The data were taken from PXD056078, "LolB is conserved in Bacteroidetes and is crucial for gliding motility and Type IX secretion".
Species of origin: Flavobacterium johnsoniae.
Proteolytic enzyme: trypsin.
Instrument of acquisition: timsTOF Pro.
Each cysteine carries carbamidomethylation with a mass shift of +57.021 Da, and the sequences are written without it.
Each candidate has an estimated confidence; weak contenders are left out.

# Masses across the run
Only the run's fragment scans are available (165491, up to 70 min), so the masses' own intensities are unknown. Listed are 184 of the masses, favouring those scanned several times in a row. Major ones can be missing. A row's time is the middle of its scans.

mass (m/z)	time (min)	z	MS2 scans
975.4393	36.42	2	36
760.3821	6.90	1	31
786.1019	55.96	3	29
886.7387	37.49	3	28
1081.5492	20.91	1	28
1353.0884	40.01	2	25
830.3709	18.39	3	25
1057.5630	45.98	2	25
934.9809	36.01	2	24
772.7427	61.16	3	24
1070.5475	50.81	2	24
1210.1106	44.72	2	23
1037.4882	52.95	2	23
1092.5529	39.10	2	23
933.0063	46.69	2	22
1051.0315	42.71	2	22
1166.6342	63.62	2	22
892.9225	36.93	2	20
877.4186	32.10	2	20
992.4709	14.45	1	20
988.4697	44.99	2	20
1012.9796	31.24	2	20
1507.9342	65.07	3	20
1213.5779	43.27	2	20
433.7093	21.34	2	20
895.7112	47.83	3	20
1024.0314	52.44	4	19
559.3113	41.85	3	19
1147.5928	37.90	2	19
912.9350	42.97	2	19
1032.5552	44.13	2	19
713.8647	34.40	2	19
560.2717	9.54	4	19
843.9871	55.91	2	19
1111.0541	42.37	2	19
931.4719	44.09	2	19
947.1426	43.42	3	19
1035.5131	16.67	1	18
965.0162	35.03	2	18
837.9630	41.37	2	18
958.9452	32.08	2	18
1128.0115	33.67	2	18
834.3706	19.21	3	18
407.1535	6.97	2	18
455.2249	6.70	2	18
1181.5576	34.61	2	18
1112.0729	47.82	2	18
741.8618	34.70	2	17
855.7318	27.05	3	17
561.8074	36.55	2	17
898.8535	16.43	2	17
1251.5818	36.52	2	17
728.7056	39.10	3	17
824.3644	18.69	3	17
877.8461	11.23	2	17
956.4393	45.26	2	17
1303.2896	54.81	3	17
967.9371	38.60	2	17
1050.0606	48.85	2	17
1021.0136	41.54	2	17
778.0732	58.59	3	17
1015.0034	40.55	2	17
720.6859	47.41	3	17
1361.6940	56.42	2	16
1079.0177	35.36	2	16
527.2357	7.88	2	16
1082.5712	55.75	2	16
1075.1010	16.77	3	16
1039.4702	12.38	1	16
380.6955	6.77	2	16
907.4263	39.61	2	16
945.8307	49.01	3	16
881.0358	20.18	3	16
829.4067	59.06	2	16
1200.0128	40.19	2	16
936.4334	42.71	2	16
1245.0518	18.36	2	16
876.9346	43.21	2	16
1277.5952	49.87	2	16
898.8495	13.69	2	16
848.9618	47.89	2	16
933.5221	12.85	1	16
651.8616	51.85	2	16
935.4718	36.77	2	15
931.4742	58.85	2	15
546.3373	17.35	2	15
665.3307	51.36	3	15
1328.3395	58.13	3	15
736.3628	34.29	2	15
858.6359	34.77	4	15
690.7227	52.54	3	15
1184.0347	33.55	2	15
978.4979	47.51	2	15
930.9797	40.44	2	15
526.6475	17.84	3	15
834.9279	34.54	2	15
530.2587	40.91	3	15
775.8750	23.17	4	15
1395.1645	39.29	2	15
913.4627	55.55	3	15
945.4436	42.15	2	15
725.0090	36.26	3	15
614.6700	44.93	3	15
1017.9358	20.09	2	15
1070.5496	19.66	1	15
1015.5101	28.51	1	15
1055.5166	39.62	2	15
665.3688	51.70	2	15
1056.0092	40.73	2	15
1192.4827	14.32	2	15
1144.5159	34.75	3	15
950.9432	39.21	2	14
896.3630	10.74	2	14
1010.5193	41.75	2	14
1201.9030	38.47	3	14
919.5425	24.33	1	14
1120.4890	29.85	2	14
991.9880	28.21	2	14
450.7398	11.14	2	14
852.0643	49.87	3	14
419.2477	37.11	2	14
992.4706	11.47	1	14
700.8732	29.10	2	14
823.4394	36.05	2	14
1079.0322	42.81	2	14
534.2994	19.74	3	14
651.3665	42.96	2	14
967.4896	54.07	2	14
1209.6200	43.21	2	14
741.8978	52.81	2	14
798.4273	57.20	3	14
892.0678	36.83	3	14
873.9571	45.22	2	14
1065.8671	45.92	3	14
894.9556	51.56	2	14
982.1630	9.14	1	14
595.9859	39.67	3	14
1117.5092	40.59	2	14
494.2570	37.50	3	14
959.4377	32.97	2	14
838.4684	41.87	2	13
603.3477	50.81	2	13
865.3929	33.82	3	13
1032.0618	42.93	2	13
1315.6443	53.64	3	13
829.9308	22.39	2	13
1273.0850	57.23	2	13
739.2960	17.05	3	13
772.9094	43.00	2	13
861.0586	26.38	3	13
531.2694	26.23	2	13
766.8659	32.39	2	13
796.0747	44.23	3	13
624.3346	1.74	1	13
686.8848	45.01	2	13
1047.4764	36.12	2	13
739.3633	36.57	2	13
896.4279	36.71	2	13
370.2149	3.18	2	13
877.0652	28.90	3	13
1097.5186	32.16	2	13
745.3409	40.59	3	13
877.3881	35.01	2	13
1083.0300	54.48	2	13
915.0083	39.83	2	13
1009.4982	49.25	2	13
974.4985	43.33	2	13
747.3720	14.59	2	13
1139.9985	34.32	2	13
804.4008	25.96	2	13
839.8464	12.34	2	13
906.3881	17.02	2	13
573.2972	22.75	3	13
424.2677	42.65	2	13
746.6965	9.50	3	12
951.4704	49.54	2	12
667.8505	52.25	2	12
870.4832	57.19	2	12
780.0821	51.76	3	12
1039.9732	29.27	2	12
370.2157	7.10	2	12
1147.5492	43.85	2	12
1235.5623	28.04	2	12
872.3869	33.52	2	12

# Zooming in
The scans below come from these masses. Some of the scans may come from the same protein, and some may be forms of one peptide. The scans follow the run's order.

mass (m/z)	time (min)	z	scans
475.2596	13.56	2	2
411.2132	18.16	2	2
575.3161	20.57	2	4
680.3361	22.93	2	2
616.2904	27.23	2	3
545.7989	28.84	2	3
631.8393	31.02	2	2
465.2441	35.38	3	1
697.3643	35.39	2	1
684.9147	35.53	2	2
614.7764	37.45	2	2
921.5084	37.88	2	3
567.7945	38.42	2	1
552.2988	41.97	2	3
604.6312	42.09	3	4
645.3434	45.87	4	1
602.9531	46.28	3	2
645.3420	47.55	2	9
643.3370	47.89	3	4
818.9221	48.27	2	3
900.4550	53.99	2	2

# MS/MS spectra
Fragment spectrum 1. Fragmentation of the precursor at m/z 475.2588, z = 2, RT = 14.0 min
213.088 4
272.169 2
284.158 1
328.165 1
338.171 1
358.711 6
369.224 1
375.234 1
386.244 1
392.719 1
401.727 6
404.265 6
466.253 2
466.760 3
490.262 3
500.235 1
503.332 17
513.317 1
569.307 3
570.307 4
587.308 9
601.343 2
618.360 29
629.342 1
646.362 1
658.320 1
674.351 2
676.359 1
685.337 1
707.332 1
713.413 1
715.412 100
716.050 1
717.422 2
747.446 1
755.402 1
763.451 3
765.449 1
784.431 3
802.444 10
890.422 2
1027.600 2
Top candidate: FSPDVTRK, 0.99
Fragment matches: 213.088 = PD internal, 392.719 = y7-H2O^2+, 401.727 = y7^2+, 404.265 = y3, 466.253 = prec-H2O^2+, 503.332 = y4, 569.307 = PDVTR internal, 618.360 = y5, 715.412 = y6, 784.431 = y7-H2O, 802.444 = y7

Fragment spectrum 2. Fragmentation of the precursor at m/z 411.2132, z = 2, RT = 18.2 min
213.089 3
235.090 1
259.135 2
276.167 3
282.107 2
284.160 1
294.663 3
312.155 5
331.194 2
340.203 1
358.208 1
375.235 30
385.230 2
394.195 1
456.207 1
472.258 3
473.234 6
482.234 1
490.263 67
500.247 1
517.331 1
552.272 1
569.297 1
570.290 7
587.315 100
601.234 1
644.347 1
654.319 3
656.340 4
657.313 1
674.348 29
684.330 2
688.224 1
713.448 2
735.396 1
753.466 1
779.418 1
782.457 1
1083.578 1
Relative to scan 1, this peptide measures about 128.09 Da lighter. Moved by the same mass: scan 1's y3 to 276.167 (y2 here), y4 to 375.235 (y3 here), y5 to 490.263 (y4 here), y6 to 587.315 (y5 here), y7 to 674.348 (y6 here).
Top candidate: FSPDVTR, 0.99
Fragment matches: 213.089 = PD internal, 276.167 = y2, 312.155 = PDV internal, 358.208 = y3-NH3, 375.235 = y3, 473.234 = y4-NH3, 490.263 = y4, 570.290 = y5-NH3, 587.315 = y5, 656.340 = y6-H2O, 674.348 = y6

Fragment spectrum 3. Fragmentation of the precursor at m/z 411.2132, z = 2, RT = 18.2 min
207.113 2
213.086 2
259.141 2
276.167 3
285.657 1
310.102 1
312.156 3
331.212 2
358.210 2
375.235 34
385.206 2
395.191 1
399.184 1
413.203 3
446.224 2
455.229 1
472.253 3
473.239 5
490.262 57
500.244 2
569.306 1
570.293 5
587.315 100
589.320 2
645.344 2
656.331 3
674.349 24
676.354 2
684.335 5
Same precursor as scan 2 and at about the same time. The peaks in common include that scan's y2, y3, y4, y5 and y6.
Top candidate: FSPDVTR, 0.99
Fragment matches: 207.113 = a2, 213.086 = PD internal, 259.141 = y2-NH3, 276.167 = y2, 312.156 = PDV internal, 358.210 = y3-NH3, 375.235 = y3, 413.203 = PDVT internal, 472.253 = y4-H2O, 473.239 = y4-NH3, 490.262 = y4, 569.306 = y5-H2O, 570.293 = y5-NH3, 587.315 = y5, 656.331 = y6-H2O, 674.349 = y6

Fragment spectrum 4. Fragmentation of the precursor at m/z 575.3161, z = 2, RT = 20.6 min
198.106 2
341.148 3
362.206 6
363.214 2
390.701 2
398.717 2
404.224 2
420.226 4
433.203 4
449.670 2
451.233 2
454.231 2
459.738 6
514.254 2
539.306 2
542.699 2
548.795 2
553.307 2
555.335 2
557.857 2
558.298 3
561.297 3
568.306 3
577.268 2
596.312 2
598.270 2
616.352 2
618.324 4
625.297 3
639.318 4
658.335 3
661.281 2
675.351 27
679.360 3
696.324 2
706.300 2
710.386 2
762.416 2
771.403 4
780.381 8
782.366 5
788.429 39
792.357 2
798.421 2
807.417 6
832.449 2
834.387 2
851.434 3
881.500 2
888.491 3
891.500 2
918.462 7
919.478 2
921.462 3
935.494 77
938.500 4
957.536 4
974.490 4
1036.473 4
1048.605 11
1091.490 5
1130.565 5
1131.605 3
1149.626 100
Top candidate: TLFLNKDGNK, 0.99
Fragment matches: 362.206 = b3, 433.203 = y4, 459.738 = y8-NH3^2+, 561.297 = y5, 771.403 = y7-NH3, 788.429 = y7, 832.449 = b7, 918.462 = y8-NH3, 935.494 = y8, 1149.626 = prec

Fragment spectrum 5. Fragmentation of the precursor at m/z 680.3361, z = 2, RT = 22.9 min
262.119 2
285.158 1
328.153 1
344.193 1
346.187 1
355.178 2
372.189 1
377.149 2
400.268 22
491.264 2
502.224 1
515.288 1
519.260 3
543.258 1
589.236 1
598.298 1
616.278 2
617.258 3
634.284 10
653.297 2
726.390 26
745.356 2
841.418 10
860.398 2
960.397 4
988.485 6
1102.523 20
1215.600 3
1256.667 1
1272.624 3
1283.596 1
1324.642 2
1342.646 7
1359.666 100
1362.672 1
Top candidate: SGINFDPNDPRK, 0.99
Fragment matches: 262.119 = NF internal, 285.158 = GIN internal, 344.193 = a4, 355.178 = y6-NH3^2+, 372.189 = b4, 377.149 = NFD internal, 400.268 = y3, 491.264 = a5, 502.224 = b5-NH3, 515.288 = y4, 519.260 = b5, 543.258 = y9-NH3^2+, 616.278 = b6-H2O, 617.258 = b6-NH3, 634.284 = b6, 726.390 = y6, 841.418 = y7, 960.397 = b9, 988.485 = y8, 1102.523 = y9, 1215.600 = y10, 1272.624 = y11, 1359.666 = prec

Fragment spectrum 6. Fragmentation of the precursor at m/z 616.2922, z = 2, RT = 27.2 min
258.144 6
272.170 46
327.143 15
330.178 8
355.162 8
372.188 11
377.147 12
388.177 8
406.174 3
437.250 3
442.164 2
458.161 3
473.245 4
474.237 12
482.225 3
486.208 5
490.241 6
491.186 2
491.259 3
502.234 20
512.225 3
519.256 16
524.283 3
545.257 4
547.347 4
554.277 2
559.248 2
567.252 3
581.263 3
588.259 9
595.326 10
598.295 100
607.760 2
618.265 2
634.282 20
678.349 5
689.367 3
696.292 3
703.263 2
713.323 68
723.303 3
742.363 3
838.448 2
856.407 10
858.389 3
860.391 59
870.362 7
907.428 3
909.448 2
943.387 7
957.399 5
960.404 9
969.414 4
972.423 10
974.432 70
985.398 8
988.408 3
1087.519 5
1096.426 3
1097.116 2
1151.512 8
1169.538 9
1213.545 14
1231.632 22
Relative to scan 5, this peptide measures about 128.09 Da lighter. Recurring here: that scan's b4, b5, b6 and b9. Shifted by that mass: scan 5's y6 to 598.295 (y5 here), y7 to 713.323 (y6 here), y8 to 860.391 (y7 here), y9 to 974.432 (y8 here), y10 to 1087.519 (y9 here).
Top candidate: SGINFDPNDPR, 0.99
Fragment matches: 258.144 = b3, 272.170 = y2, 355.162 = b4-NH3, 372.188 = b4, 491.259 = a5, 502.234 = b5-NH3, 519.256 = b5, 581.263 = y5-NH3, 598.295 = y5, 634.282 = b6, 696.292 = y6-NH3, 713.323 = y6, 860.391 = y7, 943.387 = b9-NH3, 957.399 = y8-NH3, 960.404 = b9, 974.432 = y8, 1087.519 = y9
Looks chimeric with: FNDNM(+15.99)ASYVR (2+), giving 377.147 = b3, 437.250 = y3, 491.186 = b4, 524.283 = y4

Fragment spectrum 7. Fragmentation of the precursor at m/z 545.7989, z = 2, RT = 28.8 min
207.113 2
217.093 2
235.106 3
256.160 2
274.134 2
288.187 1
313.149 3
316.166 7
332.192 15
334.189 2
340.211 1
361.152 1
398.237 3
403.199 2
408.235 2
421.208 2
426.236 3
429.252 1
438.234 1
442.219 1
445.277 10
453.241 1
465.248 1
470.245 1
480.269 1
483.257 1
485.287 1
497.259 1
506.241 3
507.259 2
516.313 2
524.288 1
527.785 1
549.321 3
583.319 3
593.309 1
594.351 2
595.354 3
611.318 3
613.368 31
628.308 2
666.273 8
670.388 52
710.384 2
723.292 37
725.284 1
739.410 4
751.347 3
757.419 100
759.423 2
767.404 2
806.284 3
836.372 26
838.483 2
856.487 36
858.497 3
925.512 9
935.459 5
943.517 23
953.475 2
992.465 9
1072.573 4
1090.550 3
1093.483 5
Top candidate: FSVSGPAIGGAK, 0.99
Fragment matches: 207.113 = a2, 235.106 = b2, 313.149 = SGPA internal, 316.166 = b3-H2O, 332.192 = y4, 403.199 = b4-H2O, 421.208 = b4, 445.277 = y5, 516.313 = y6, 613.368 = y7, 628.308 = b7-H2O, 670.388 = y8, 739.410 = y9-H2O, 757.419 = y9, 838.483 = y10-H2O, 856.487 = y10, 925.512 = y11-H2O, 943.517 = y11
Looks chimeric with: VGVLGCMAER (2+), giving 506.241 = y4, 666.273 = y5, 723.292 = y6, 836.372 = y7, 992.465 = y9

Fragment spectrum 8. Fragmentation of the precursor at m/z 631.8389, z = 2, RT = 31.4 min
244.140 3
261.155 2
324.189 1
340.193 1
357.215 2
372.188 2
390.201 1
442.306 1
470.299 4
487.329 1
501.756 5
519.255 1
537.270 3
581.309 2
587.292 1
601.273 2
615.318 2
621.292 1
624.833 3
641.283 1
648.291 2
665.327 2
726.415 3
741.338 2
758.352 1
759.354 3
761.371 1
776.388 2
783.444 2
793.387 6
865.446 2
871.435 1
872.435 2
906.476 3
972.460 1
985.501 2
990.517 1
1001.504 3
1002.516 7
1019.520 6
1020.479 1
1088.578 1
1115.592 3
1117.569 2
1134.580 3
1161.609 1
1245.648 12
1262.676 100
Top candidate: KDLLQQFENK, 0.99
Fragment matches: 261.155 = y2, 340.193 = b3-NH3, 357.215 = b3, 372.188 = y3-H2O, 390.201 = y3, 442.306 = a4, 470.299 = b4, 519.255 = y4-H2O, 537.270 = y4, 648.291 = y5-NH3, 665.327 = y5, 726.415 = b6, 793.387 = y6, 906.476 = y7, 985.501 = b8-NH3, 1002.516 = b8, 1117.569 = y9-NH3, 1134.580 = y9, 1262.676 = prec

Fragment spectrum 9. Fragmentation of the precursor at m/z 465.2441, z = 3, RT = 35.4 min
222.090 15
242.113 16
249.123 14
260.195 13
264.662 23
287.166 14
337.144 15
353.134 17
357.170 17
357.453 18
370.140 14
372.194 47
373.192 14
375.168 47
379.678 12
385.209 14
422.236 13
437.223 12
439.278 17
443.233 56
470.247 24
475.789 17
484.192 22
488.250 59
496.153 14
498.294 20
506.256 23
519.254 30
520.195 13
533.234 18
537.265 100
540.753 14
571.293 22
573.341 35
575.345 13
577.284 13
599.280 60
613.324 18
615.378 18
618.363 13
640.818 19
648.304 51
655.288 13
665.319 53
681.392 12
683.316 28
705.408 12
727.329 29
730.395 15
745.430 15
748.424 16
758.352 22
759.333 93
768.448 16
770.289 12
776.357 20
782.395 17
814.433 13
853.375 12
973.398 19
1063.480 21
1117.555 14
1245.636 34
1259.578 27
Against scan 8, the neutral mass is about 131.05 Da heavier. Shared peaks include that scan's y4 and y5. Shifted by that mass: that scan's b3 to 488.250 (b4 here).
Top candidate: MKDLLQQFENK, 0.90
Fragment matches: 372.194 = y3-H2O, 375.168 = b3, 470.247 = b4-H2O, 488.250 = b4, 519.254 = y4-H2O, 533.234 = QQFE internal, 537.265 = y4, 648.304 = y5-NH3, 665.319 = y5, 776.357 = y6-NH3, 1117.555 = y9-NH3, 1245.636 = y10-NH3

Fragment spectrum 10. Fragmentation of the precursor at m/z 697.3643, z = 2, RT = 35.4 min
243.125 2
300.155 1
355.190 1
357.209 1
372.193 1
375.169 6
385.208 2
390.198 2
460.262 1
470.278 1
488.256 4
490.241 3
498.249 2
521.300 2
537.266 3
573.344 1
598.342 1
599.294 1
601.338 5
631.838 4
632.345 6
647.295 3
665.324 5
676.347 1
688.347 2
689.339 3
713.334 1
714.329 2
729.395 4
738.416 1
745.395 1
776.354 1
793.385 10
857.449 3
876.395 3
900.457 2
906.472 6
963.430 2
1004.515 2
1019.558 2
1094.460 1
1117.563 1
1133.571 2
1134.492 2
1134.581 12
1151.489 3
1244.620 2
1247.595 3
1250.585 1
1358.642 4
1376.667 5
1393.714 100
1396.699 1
Same neutral mass as scan 9, at another charge and at about the same time. The peaks in common include that scan's b3, b4, y4 and y5.
Top candidate: MKDLLQQFENK, 0.99
Fragment matches: 372.193 = y3-H2O, 375.169 = b3, 390.198 = y3, 460.262 = a4, 488.256 = b4, 537.266 = y4, 573.344 = a5, 601.338 = b5, 631.838 = y10^2+, 632.345 = y10^2+ isotope, 665.324 = y5, 688.347 = prec-H2O^2+, 729.395 = b6, 776.354 = y6-NH3, 793.385 = y6, 857.449 = b7, 906.472 = y7, 1004.515 = b8, 1019.558 = y8, 1117.563 = y9-NH3, 1133.571 = b9, 1134.581 = y9, 1247.595 = b10, 1393.714 = prec
Looks chimeric with: LEGMSYSQFM(+15.99)GK (2+), giving 300.155 = b3, 876.395 = y7, 1094.460 = y9, 1151.489 = y10

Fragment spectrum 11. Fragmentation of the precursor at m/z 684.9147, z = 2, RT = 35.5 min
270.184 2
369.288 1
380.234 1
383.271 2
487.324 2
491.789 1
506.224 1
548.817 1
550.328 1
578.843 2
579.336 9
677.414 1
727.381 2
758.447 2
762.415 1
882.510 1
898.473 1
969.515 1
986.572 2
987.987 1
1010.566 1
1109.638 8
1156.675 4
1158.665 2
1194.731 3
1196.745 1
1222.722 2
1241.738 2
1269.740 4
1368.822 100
Top candidate: VIGIIDRDGGLIK, 0.99
Fragment matches: 270.184 = b3, 383.271 = b4, 487.324 = y5, 550.328 = y10^2+, 578.843 = y11^2+, 758.447 = y7, 882.510 = b8, 986.572 = y9, 1109.638 = b11, 1156.675 = y11, 1194.731 = a12, 1222.722 = b12, 1269.740 = y12, 1368.822 = prec

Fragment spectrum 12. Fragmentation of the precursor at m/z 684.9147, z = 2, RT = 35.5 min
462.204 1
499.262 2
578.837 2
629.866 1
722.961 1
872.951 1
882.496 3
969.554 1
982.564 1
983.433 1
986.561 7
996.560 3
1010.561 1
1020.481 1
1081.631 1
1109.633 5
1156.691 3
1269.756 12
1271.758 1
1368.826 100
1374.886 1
The same precursor as scan 11 and at about the same time. The peaks in common include scan 11's b8, b11, y9, y11, y11^2+ and y12.
Top candidate: VIGIIDRDGGLIK, 0.99
Fragment matches: 578.837 = y11^2+, 882.496 = b8, 969.554 = y9-NH3, 986.561 = y9, 996.560 = b10, 1081.631 = y10-H2O, 1109.633 = b11, 1156.691 = y11, 1269.756 = y12, 1368.826 = prec

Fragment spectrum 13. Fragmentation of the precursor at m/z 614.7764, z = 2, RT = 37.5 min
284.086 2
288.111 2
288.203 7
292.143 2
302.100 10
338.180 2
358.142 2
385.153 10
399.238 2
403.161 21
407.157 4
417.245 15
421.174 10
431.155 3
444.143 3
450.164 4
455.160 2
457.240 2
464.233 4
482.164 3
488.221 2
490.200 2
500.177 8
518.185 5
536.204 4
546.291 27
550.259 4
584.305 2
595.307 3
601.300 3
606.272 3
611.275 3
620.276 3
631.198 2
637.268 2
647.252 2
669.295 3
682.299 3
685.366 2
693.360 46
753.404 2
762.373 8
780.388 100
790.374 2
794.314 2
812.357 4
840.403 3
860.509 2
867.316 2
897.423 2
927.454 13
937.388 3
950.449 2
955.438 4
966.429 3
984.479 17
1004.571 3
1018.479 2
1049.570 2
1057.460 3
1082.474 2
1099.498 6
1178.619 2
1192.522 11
Top candidate: EDGFSFEEIR, 0.99
Fragment matches: 284.086 = b3-H2O, 288.203 = y2, 302.100 = b3, 338.180 = y5-H2O^2+, 399.238 = y3-H2O, 407.157 = DGFS internal, 417.245 = y3, 431.155 = b4-H2O, 464.233 = y7^2+, 518.185 = b5-H2O, 536.204 = b5, 546.291 = y4, 550.259 = y9^2+, 606.272 = prec-NH3^2+, 693.360 = y5, 762.373 = y6-H2O, 780.388 = y6, 794.314 = b7-H2O, 927.454 = y7, 984.479 = y8, 1082.474 = y9-NH3, 1099.498 = y9

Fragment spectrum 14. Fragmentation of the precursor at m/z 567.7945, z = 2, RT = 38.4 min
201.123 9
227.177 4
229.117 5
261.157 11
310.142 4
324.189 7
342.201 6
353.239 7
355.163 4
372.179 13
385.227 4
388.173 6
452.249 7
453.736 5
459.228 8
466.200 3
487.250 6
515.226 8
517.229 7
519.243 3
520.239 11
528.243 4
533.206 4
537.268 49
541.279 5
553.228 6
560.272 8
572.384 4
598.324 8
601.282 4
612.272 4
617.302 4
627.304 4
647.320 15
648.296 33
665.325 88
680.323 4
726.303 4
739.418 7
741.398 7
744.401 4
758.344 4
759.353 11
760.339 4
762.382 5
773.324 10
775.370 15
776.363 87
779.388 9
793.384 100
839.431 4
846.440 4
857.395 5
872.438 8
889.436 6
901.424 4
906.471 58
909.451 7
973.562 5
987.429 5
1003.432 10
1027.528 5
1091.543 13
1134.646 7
Relative to scan 8, this peptide measures about 128.09 Da lighter. The peaks in common include scan 8's y2, y4, y5, y6 and y7. Shifted by that mass: scan 8's b4 to 342.201 (b3 here), b6 to 598.324 (b5 here).
Top candidate: DLLQQFENK, 0.99
Fragment matches: 201.123 = a2, 227.177 = LL internal, 229.117 = b2, 261.157 = y2, 324.189 = b3-H2O, 342.201 = b3, 452.249 = b4-H2O, 453.736 = y7^2+, 520.239 = y4-NH3, 537.268 = y4, 598.324 = b5, 647.320 = y5-H2O, 648.296 = y5-NH3, 665.325 = y5, 775.370 = y6-H2O, 776.363 = y6-NH3, 793.384 = y6, 857.395 = b7-NH3, 889.436 = y7-NH3, 906.471 = y7

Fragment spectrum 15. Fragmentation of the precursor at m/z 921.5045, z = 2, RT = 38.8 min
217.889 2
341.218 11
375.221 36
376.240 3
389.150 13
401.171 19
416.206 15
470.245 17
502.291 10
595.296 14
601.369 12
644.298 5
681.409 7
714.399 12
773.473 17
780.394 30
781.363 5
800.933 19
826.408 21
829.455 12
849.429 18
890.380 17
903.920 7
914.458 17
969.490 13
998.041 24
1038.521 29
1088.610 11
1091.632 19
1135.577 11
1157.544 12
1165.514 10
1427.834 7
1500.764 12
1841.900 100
Top candidate: no reliable match

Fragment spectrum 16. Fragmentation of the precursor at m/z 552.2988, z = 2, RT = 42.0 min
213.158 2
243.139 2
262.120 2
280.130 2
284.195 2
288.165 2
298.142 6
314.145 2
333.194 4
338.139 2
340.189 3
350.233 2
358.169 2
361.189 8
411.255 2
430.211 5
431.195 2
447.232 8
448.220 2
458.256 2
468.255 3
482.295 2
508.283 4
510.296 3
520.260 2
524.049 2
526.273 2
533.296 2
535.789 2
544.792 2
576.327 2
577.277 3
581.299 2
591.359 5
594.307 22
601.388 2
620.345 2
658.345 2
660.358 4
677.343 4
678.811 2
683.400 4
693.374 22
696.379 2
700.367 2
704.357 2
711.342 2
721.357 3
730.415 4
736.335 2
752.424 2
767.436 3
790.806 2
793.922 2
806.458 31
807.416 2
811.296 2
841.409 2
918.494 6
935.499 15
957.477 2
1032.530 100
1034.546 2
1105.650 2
Top candidate: APEIVFNWK, 0.99
Fragment matches: 280.130 = b3-H2O, 298.142 = b3, 333.194 = y2, 340.189 = PEI internal, 361.189 = VFN internal, 430.211 = y3-NH3, 447.232 = y3, 468.255 = y7^2+, 510.296 = b5, 577.277 = y4-NH3, 594.307 = y4, 693.374 = y5, 700.367 = PEIVFN internal, 806.458 = y6, 935.499 = y7, 957.477 = b8

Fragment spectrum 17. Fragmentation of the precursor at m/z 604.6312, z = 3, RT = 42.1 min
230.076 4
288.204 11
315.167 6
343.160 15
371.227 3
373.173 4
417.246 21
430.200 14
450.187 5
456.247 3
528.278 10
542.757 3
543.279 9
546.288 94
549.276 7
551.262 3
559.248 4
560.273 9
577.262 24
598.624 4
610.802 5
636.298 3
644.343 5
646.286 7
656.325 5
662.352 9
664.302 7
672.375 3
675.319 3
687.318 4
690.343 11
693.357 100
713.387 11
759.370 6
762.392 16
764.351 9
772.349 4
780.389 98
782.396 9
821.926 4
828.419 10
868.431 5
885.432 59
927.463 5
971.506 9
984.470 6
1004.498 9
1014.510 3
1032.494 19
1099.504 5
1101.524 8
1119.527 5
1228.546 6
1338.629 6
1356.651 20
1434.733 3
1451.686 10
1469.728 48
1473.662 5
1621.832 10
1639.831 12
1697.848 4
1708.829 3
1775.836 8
Against scan 13, the neutral mass is about 583.33 Da heavier. The peaks in common include that scan's y2, y3, y4, y5, y6, y7, y8 and y9. Moved by the same mass: that scan's b3 to 885.432 (b9 here), b5 to 1119.527 (b11 here).
Top candidate: DGGLIKEDGFSFEEIR, 0.99
Fragment matches: 230.076 = b3, 288.204 = y2, 315.167 = a4, 343.160 = b4, 371.227 = IKE internal, 373.173 = KED internal, 417.246 = y3, 456.247 = b5, 528.278 = y4-H2O, 546.288 = y4, 551.262 = b11-H2O^2+, 560.273 = b11^2+, 598.624 = prec-H2O^3+, 693.357 = y5, 713.387 = b7, 762.392 = y6-H2O, 780.389 = y6, 828.419 = b8, 885.432 = b9, 927.463 = y7, 984.470 = y8, 1032.494 = b10, 1099.504 = y9, 1101.524 = b11-H2O, 1119.527 = b11, 1228.546 = y10, 1338.629 = y11-H2O, 1356.651 = y11, 1469.728 = y12, 1621.832 = y14-H2O, 1639.831 = y14

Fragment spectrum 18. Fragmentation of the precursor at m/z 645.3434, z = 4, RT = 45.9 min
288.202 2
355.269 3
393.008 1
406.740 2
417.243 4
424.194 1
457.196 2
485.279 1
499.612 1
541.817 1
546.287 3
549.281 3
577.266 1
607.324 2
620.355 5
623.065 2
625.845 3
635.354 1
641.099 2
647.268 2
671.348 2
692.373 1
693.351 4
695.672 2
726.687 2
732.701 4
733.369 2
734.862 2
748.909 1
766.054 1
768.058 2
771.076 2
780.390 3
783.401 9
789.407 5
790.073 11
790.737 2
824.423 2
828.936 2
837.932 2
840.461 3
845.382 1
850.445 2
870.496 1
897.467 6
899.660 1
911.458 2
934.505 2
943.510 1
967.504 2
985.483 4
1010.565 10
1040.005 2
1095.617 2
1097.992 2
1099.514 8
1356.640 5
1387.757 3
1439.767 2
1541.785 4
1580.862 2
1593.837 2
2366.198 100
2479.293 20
Against scan 17, this peptide measures about 766.47 Da heavier. Shared peaks include that scan's y2, y3, y4, y5, y6, y9 and y11. Shifted by that mass, divided by the ion's charge: scan 17's b11^2+ to 943.510 (b18^2+ here).
Top candidate: VIGIIDRDGGLIKEDGFSFEEIR, 0.90
Fragment matches: 288.202 = y2, 355.269 = LIK internal, 417.243 = y3, 546.287 = y4, 641.099 = prec-NH3^4+, 693.351 = y5, 732.701 = y19^3+, 780.390 = y6, 783.401 = y13-NH3^2+, 789.407 = y21^3+, 934.505 = b18-H2O^2+, 943.510 = b18^2+, 1099.514 = y9, 1356.640 = y11, 2366.198 = y21, 2479.293 = y22

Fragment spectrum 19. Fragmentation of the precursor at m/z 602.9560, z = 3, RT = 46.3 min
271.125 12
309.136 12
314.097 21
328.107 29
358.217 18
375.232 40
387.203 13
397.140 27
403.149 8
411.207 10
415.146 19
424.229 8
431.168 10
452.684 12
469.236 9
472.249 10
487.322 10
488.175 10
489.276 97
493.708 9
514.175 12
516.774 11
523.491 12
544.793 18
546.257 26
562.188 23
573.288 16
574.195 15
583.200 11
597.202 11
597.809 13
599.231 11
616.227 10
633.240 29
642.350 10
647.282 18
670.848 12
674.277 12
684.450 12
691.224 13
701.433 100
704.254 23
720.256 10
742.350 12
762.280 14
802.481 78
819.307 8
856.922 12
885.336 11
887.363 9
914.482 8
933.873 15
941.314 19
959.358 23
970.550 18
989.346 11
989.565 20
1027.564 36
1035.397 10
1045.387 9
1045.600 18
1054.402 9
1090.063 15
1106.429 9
Top candidate: DSETEAEGWTVINSLR, 0.99
Fragment matches: 314.097 = b3-H2O, 375.232 = y3, 387.203 = WTV internal, 415.146 = b4-H2O, 472.249 = y4-NH3, 489.276 = y4, 562.188 = b5, 633.240 = b6, 701.433 = y6, 762.280 = b7, 802.481 = y7, 819.307 = b8, 970.550 = y8-H2O, 1027.564 = y9-H2O, 1106.429 = b10

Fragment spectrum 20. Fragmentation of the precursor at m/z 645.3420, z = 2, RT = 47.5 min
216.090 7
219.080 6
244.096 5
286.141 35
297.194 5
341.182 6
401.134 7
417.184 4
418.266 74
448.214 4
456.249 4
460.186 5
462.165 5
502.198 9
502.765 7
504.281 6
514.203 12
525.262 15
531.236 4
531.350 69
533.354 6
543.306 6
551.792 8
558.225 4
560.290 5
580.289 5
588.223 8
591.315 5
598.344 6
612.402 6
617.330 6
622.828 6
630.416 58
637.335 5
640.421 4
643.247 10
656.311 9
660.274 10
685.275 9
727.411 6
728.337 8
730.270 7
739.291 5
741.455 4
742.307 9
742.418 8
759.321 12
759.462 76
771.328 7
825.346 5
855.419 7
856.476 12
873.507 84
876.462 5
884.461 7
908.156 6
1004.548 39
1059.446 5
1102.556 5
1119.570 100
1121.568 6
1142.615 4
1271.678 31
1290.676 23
Top candidate: GLDMNEVLSLAK, 0.99
Fragment matches: 286.141 = b3, 417.184 = b4, 418.266 = y4, 456.249 = NEVL internal, 514.203 = b5-NH3, 531.350 = y5, 560.290 = y10^2+, 612.402 = y6-H2O, 630.416 = y6, 643.247 = b6-NH3, 660.274 = b6, 741.455 = y7-H2O, 742.307 = b7-NH3, 759.462 = y7, 856.476 = y8-NH3, 873.507 = y8, 1004.548 = y9, 1102.556 = y10-NH3, 1119.570 = y10

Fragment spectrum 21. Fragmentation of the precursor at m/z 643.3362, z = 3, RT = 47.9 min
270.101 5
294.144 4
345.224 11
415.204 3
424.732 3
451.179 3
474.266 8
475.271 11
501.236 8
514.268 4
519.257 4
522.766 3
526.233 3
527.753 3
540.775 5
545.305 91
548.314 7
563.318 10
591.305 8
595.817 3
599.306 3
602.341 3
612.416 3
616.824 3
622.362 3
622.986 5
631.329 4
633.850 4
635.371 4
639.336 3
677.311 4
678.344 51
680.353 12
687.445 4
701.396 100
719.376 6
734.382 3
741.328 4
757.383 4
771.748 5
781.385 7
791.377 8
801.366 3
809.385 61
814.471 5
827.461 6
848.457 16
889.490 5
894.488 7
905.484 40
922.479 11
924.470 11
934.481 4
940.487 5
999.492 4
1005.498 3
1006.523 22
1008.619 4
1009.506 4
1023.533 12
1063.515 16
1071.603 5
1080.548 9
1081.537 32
Top candidate: KYTVADMITGFGVAEAVR, 0.99
Fragment matches: 345.224 = y3, 424.732 = y8^2+, 474.266 = y4, 540.775 = b10^2+, 545.305 = y5, 563.318 = b5, 616.824 = y12-H2O^2+, 678.344 = b6, 701.396 = y7, 781.385 = a7, 791.377 = b7-H2O, 809.385 = b7, 848.457 = y8, 905.484 = y9, 922.479 = b8, 1005.498 = b9-H2O, 1006.523 = y10, 1023.533 = b9, 1063.515 = b10-NH3, 1080.548 = b10

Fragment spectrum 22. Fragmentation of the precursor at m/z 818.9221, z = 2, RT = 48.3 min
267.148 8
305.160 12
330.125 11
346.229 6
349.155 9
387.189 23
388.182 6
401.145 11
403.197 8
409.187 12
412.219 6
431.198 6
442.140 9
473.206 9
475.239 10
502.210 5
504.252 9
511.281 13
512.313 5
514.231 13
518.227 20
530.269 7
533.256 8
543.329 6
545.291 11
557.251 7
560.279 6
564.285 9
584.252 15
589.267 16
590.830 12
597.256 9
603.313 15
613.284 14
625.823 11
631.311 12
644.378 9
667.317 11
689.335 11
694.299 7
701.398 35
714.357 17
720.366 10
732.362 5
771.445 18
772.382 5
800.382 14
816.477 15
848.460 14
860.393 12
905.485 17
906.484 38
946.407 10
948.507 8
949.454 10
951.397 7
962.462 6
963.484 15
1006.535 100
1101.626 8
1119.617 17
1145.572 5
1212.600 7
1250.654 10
Compared with scan 21, this peptide measures about 291.16 Da lighter. Shared peaks include scan 21's y7, y8, y9 and y10. Moved by the same mass: that scan's b6 to 387.189 (b4 here), b7 to 518.227 (b5 here), b8 to 631.311 (b6 here), b9 to 732.362 (b7 here).
Top candidate: TVADMITGFGVAEAVR, 0.90
Fragment matches: 387.189 = b4, 431.198 = ADMI internal, 518.227 = b5, 625.823 = y12^2+, 631.311 = b6, 644.378 = y6, 701.398 = y7, 714.357 = b7-H2O, 732.362 = b7, 848.460 = y8, 905.485 = y9, 1006.535 = y10, 1101.626 = y11-H2O, 1119.617 = y11, 1145.572 = b12-H2O, 1250.654 = y12

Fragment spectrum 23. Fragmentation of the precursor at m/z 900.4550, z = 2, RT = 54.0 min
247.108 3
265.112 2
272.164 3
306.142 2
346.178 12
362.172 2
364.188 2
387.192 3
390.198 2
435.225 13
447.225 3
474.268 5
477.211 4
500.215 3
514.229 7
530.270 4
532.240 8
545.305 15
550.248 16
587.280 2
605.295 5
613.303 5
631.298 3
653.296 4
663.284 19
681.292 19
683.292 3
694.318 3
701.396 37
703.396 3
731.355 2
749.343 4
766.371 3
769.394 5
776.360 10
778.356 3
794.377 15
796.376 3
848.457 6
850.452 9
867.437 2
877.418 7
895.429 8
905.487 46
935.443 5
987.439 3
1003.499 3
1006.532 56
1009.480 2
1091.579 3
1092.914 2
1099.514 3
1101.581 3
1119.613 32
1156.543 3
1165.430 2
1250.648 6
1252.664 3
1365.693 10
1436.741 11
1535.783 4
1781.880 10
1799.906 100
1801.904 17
Against scan 21, this peptide measures about 128.09 Da lighter. Recurring here: scan 21's y4, y5, y7, y8, y9 and y10. Shifted by that mass: scan 21's b5 to 435.225 (b4 here), b6 to 550.248 (b5 here), b7 to 681.292 (b6 here), b8 to 794.377 (b7 here), b9 to 895.429 (b8 here).
Top candidate: YTVADMITGFGVAEAVR, 0.99
Fragment matches: 247.108 = b2-H2O, 346.178 = b3-H2O, 364.188 = b3, 435.225 = b4, 474.268 = y4, 532.240 = b5-H2O, 545.305 = y5, 550.248 = b5, 653.296 = a6, 663.284 = b6-H2O, 681.292 = b6, 701.396 = y7, 776.360 = b7-H2O, 794.377 = b7, 848.457 = y8, 877.418 = b8-H2O, 895.429 = b8, 905.487 = y9, 1006.532 = y10, 1099.514 = b10, 1119.613 = y11, 1156.543 = b11, 1250.648 = y12, 1365.693 = y13, 1535.783 = y15, 1799.906 = prec

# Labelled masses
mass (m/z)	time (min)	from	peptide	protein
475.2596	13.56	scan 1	FSPDVTRK	Glu/Leu/Phe/Val dehydrogenase, C terminal (A5FMS4)
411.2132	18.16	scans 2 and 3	FSPDVTR	Glu/Leu/Phe/Val dehydrogenase, C terminal (A5FMS4)
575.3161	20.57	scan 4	TLFLNKDGNK	Glu/Leu/Phe/Val dehydrogenase, C terminal (A5FMS4)
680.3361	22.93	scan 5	SGINFDPNDPRK	Glu/Leu/Phe/Val dehydrogenase, C terminal (A5FMS4)
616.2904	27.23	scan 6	SGINFDPNDPR	Glu/Leu/Phe/Val dehydrogenase, C terminal (A5FMS4)
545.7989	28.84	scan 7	FSVSGPAIGGAK	Glu/Leu/Phe/Val dehydrogenase, C terminal (A5FMS4)
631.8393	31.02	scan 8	KDLLQQFENK	Glu/Leu/Phe/Val dehydrogenase, C terminal (A5FMS4)
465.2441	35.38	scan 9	MKDLLQQFENK	Glu/Leu/Phe/Val dehydrogenase, C terminal (A5FMS4)
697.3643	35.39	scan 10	MKDLLQQFENK	Glu/Leu/Phe/Val dehydrogenase, C terminal (A5FMS4)
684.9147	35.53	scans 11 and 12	VIGIIDRDGGLIK	Glu/Leu/Phe/Val dehydrogenase, C terminal (A5FMS4)
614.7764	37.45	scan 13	EDGFSFEEIR	Glu/Leu/Phe/Val dehydrogenase, C terminal (A5FMS4)
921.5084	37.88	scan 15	unassigned	-
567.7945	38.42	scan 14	DLLQQFENK	Glu/Leu/Phe/Val dehydrogenase, C terminal (A5FMS4)
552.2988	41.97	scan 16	APEIVFNWK	Glu/Leu/Phe/Val dehydrogenase, C terminal (A5FMS4)
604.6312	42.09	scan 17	DGGLIKEDGFSFEEIR	Glu/Leu/Phe/Val dehydrogenase, C terminal (A5FMS4)
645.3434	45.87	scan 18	VIGIIDRDGGLIKEDGFSFEEIR	Glu/Leu/Phe/Val dehydrogenase, C terminal (A5FMS4)
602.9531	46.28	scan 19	DSETEAEGWTVINSLR	Glu/Leu/Phe/Val dehydrogenase, C terminal (A5FMS4)
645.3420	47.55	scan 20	GLDMNEVLSLAK	Glu/Leu/Phe/Val dehydrogenase, C terminal (A5FMS4)
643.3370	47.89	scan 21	KYTVADMITGFGVAEAVR	Glu/Leu/Phe/Val dehydrogenase, C terminal (A5FMS4)
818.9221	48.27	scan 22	TVADMITGFGVAEAVR	Glu/Leu/Phe/Val dehydrogenase, C terminal (A5FMS4)
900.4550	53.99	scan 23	YTVADMITGFGVAEAVR	Glu/Leu/Phe/Val dehydrogenase, C terminal (A5FMS4)

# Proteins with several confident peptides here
- Scans 1, 2, 3, 4, 5, 6, 7, 8, 9, 10, 11, 12, 13, 14, 16, 17, 18, 19, 20, 21, 22 and 23: 19 peptides of Glu/Leu/Phe/Val dehydrogenase, C terminal (Fjoh_0457, A5FMS4). These scans cover residues 1-36, 49-60, 66-89, 170-194 and 232-264 of its 408 residues.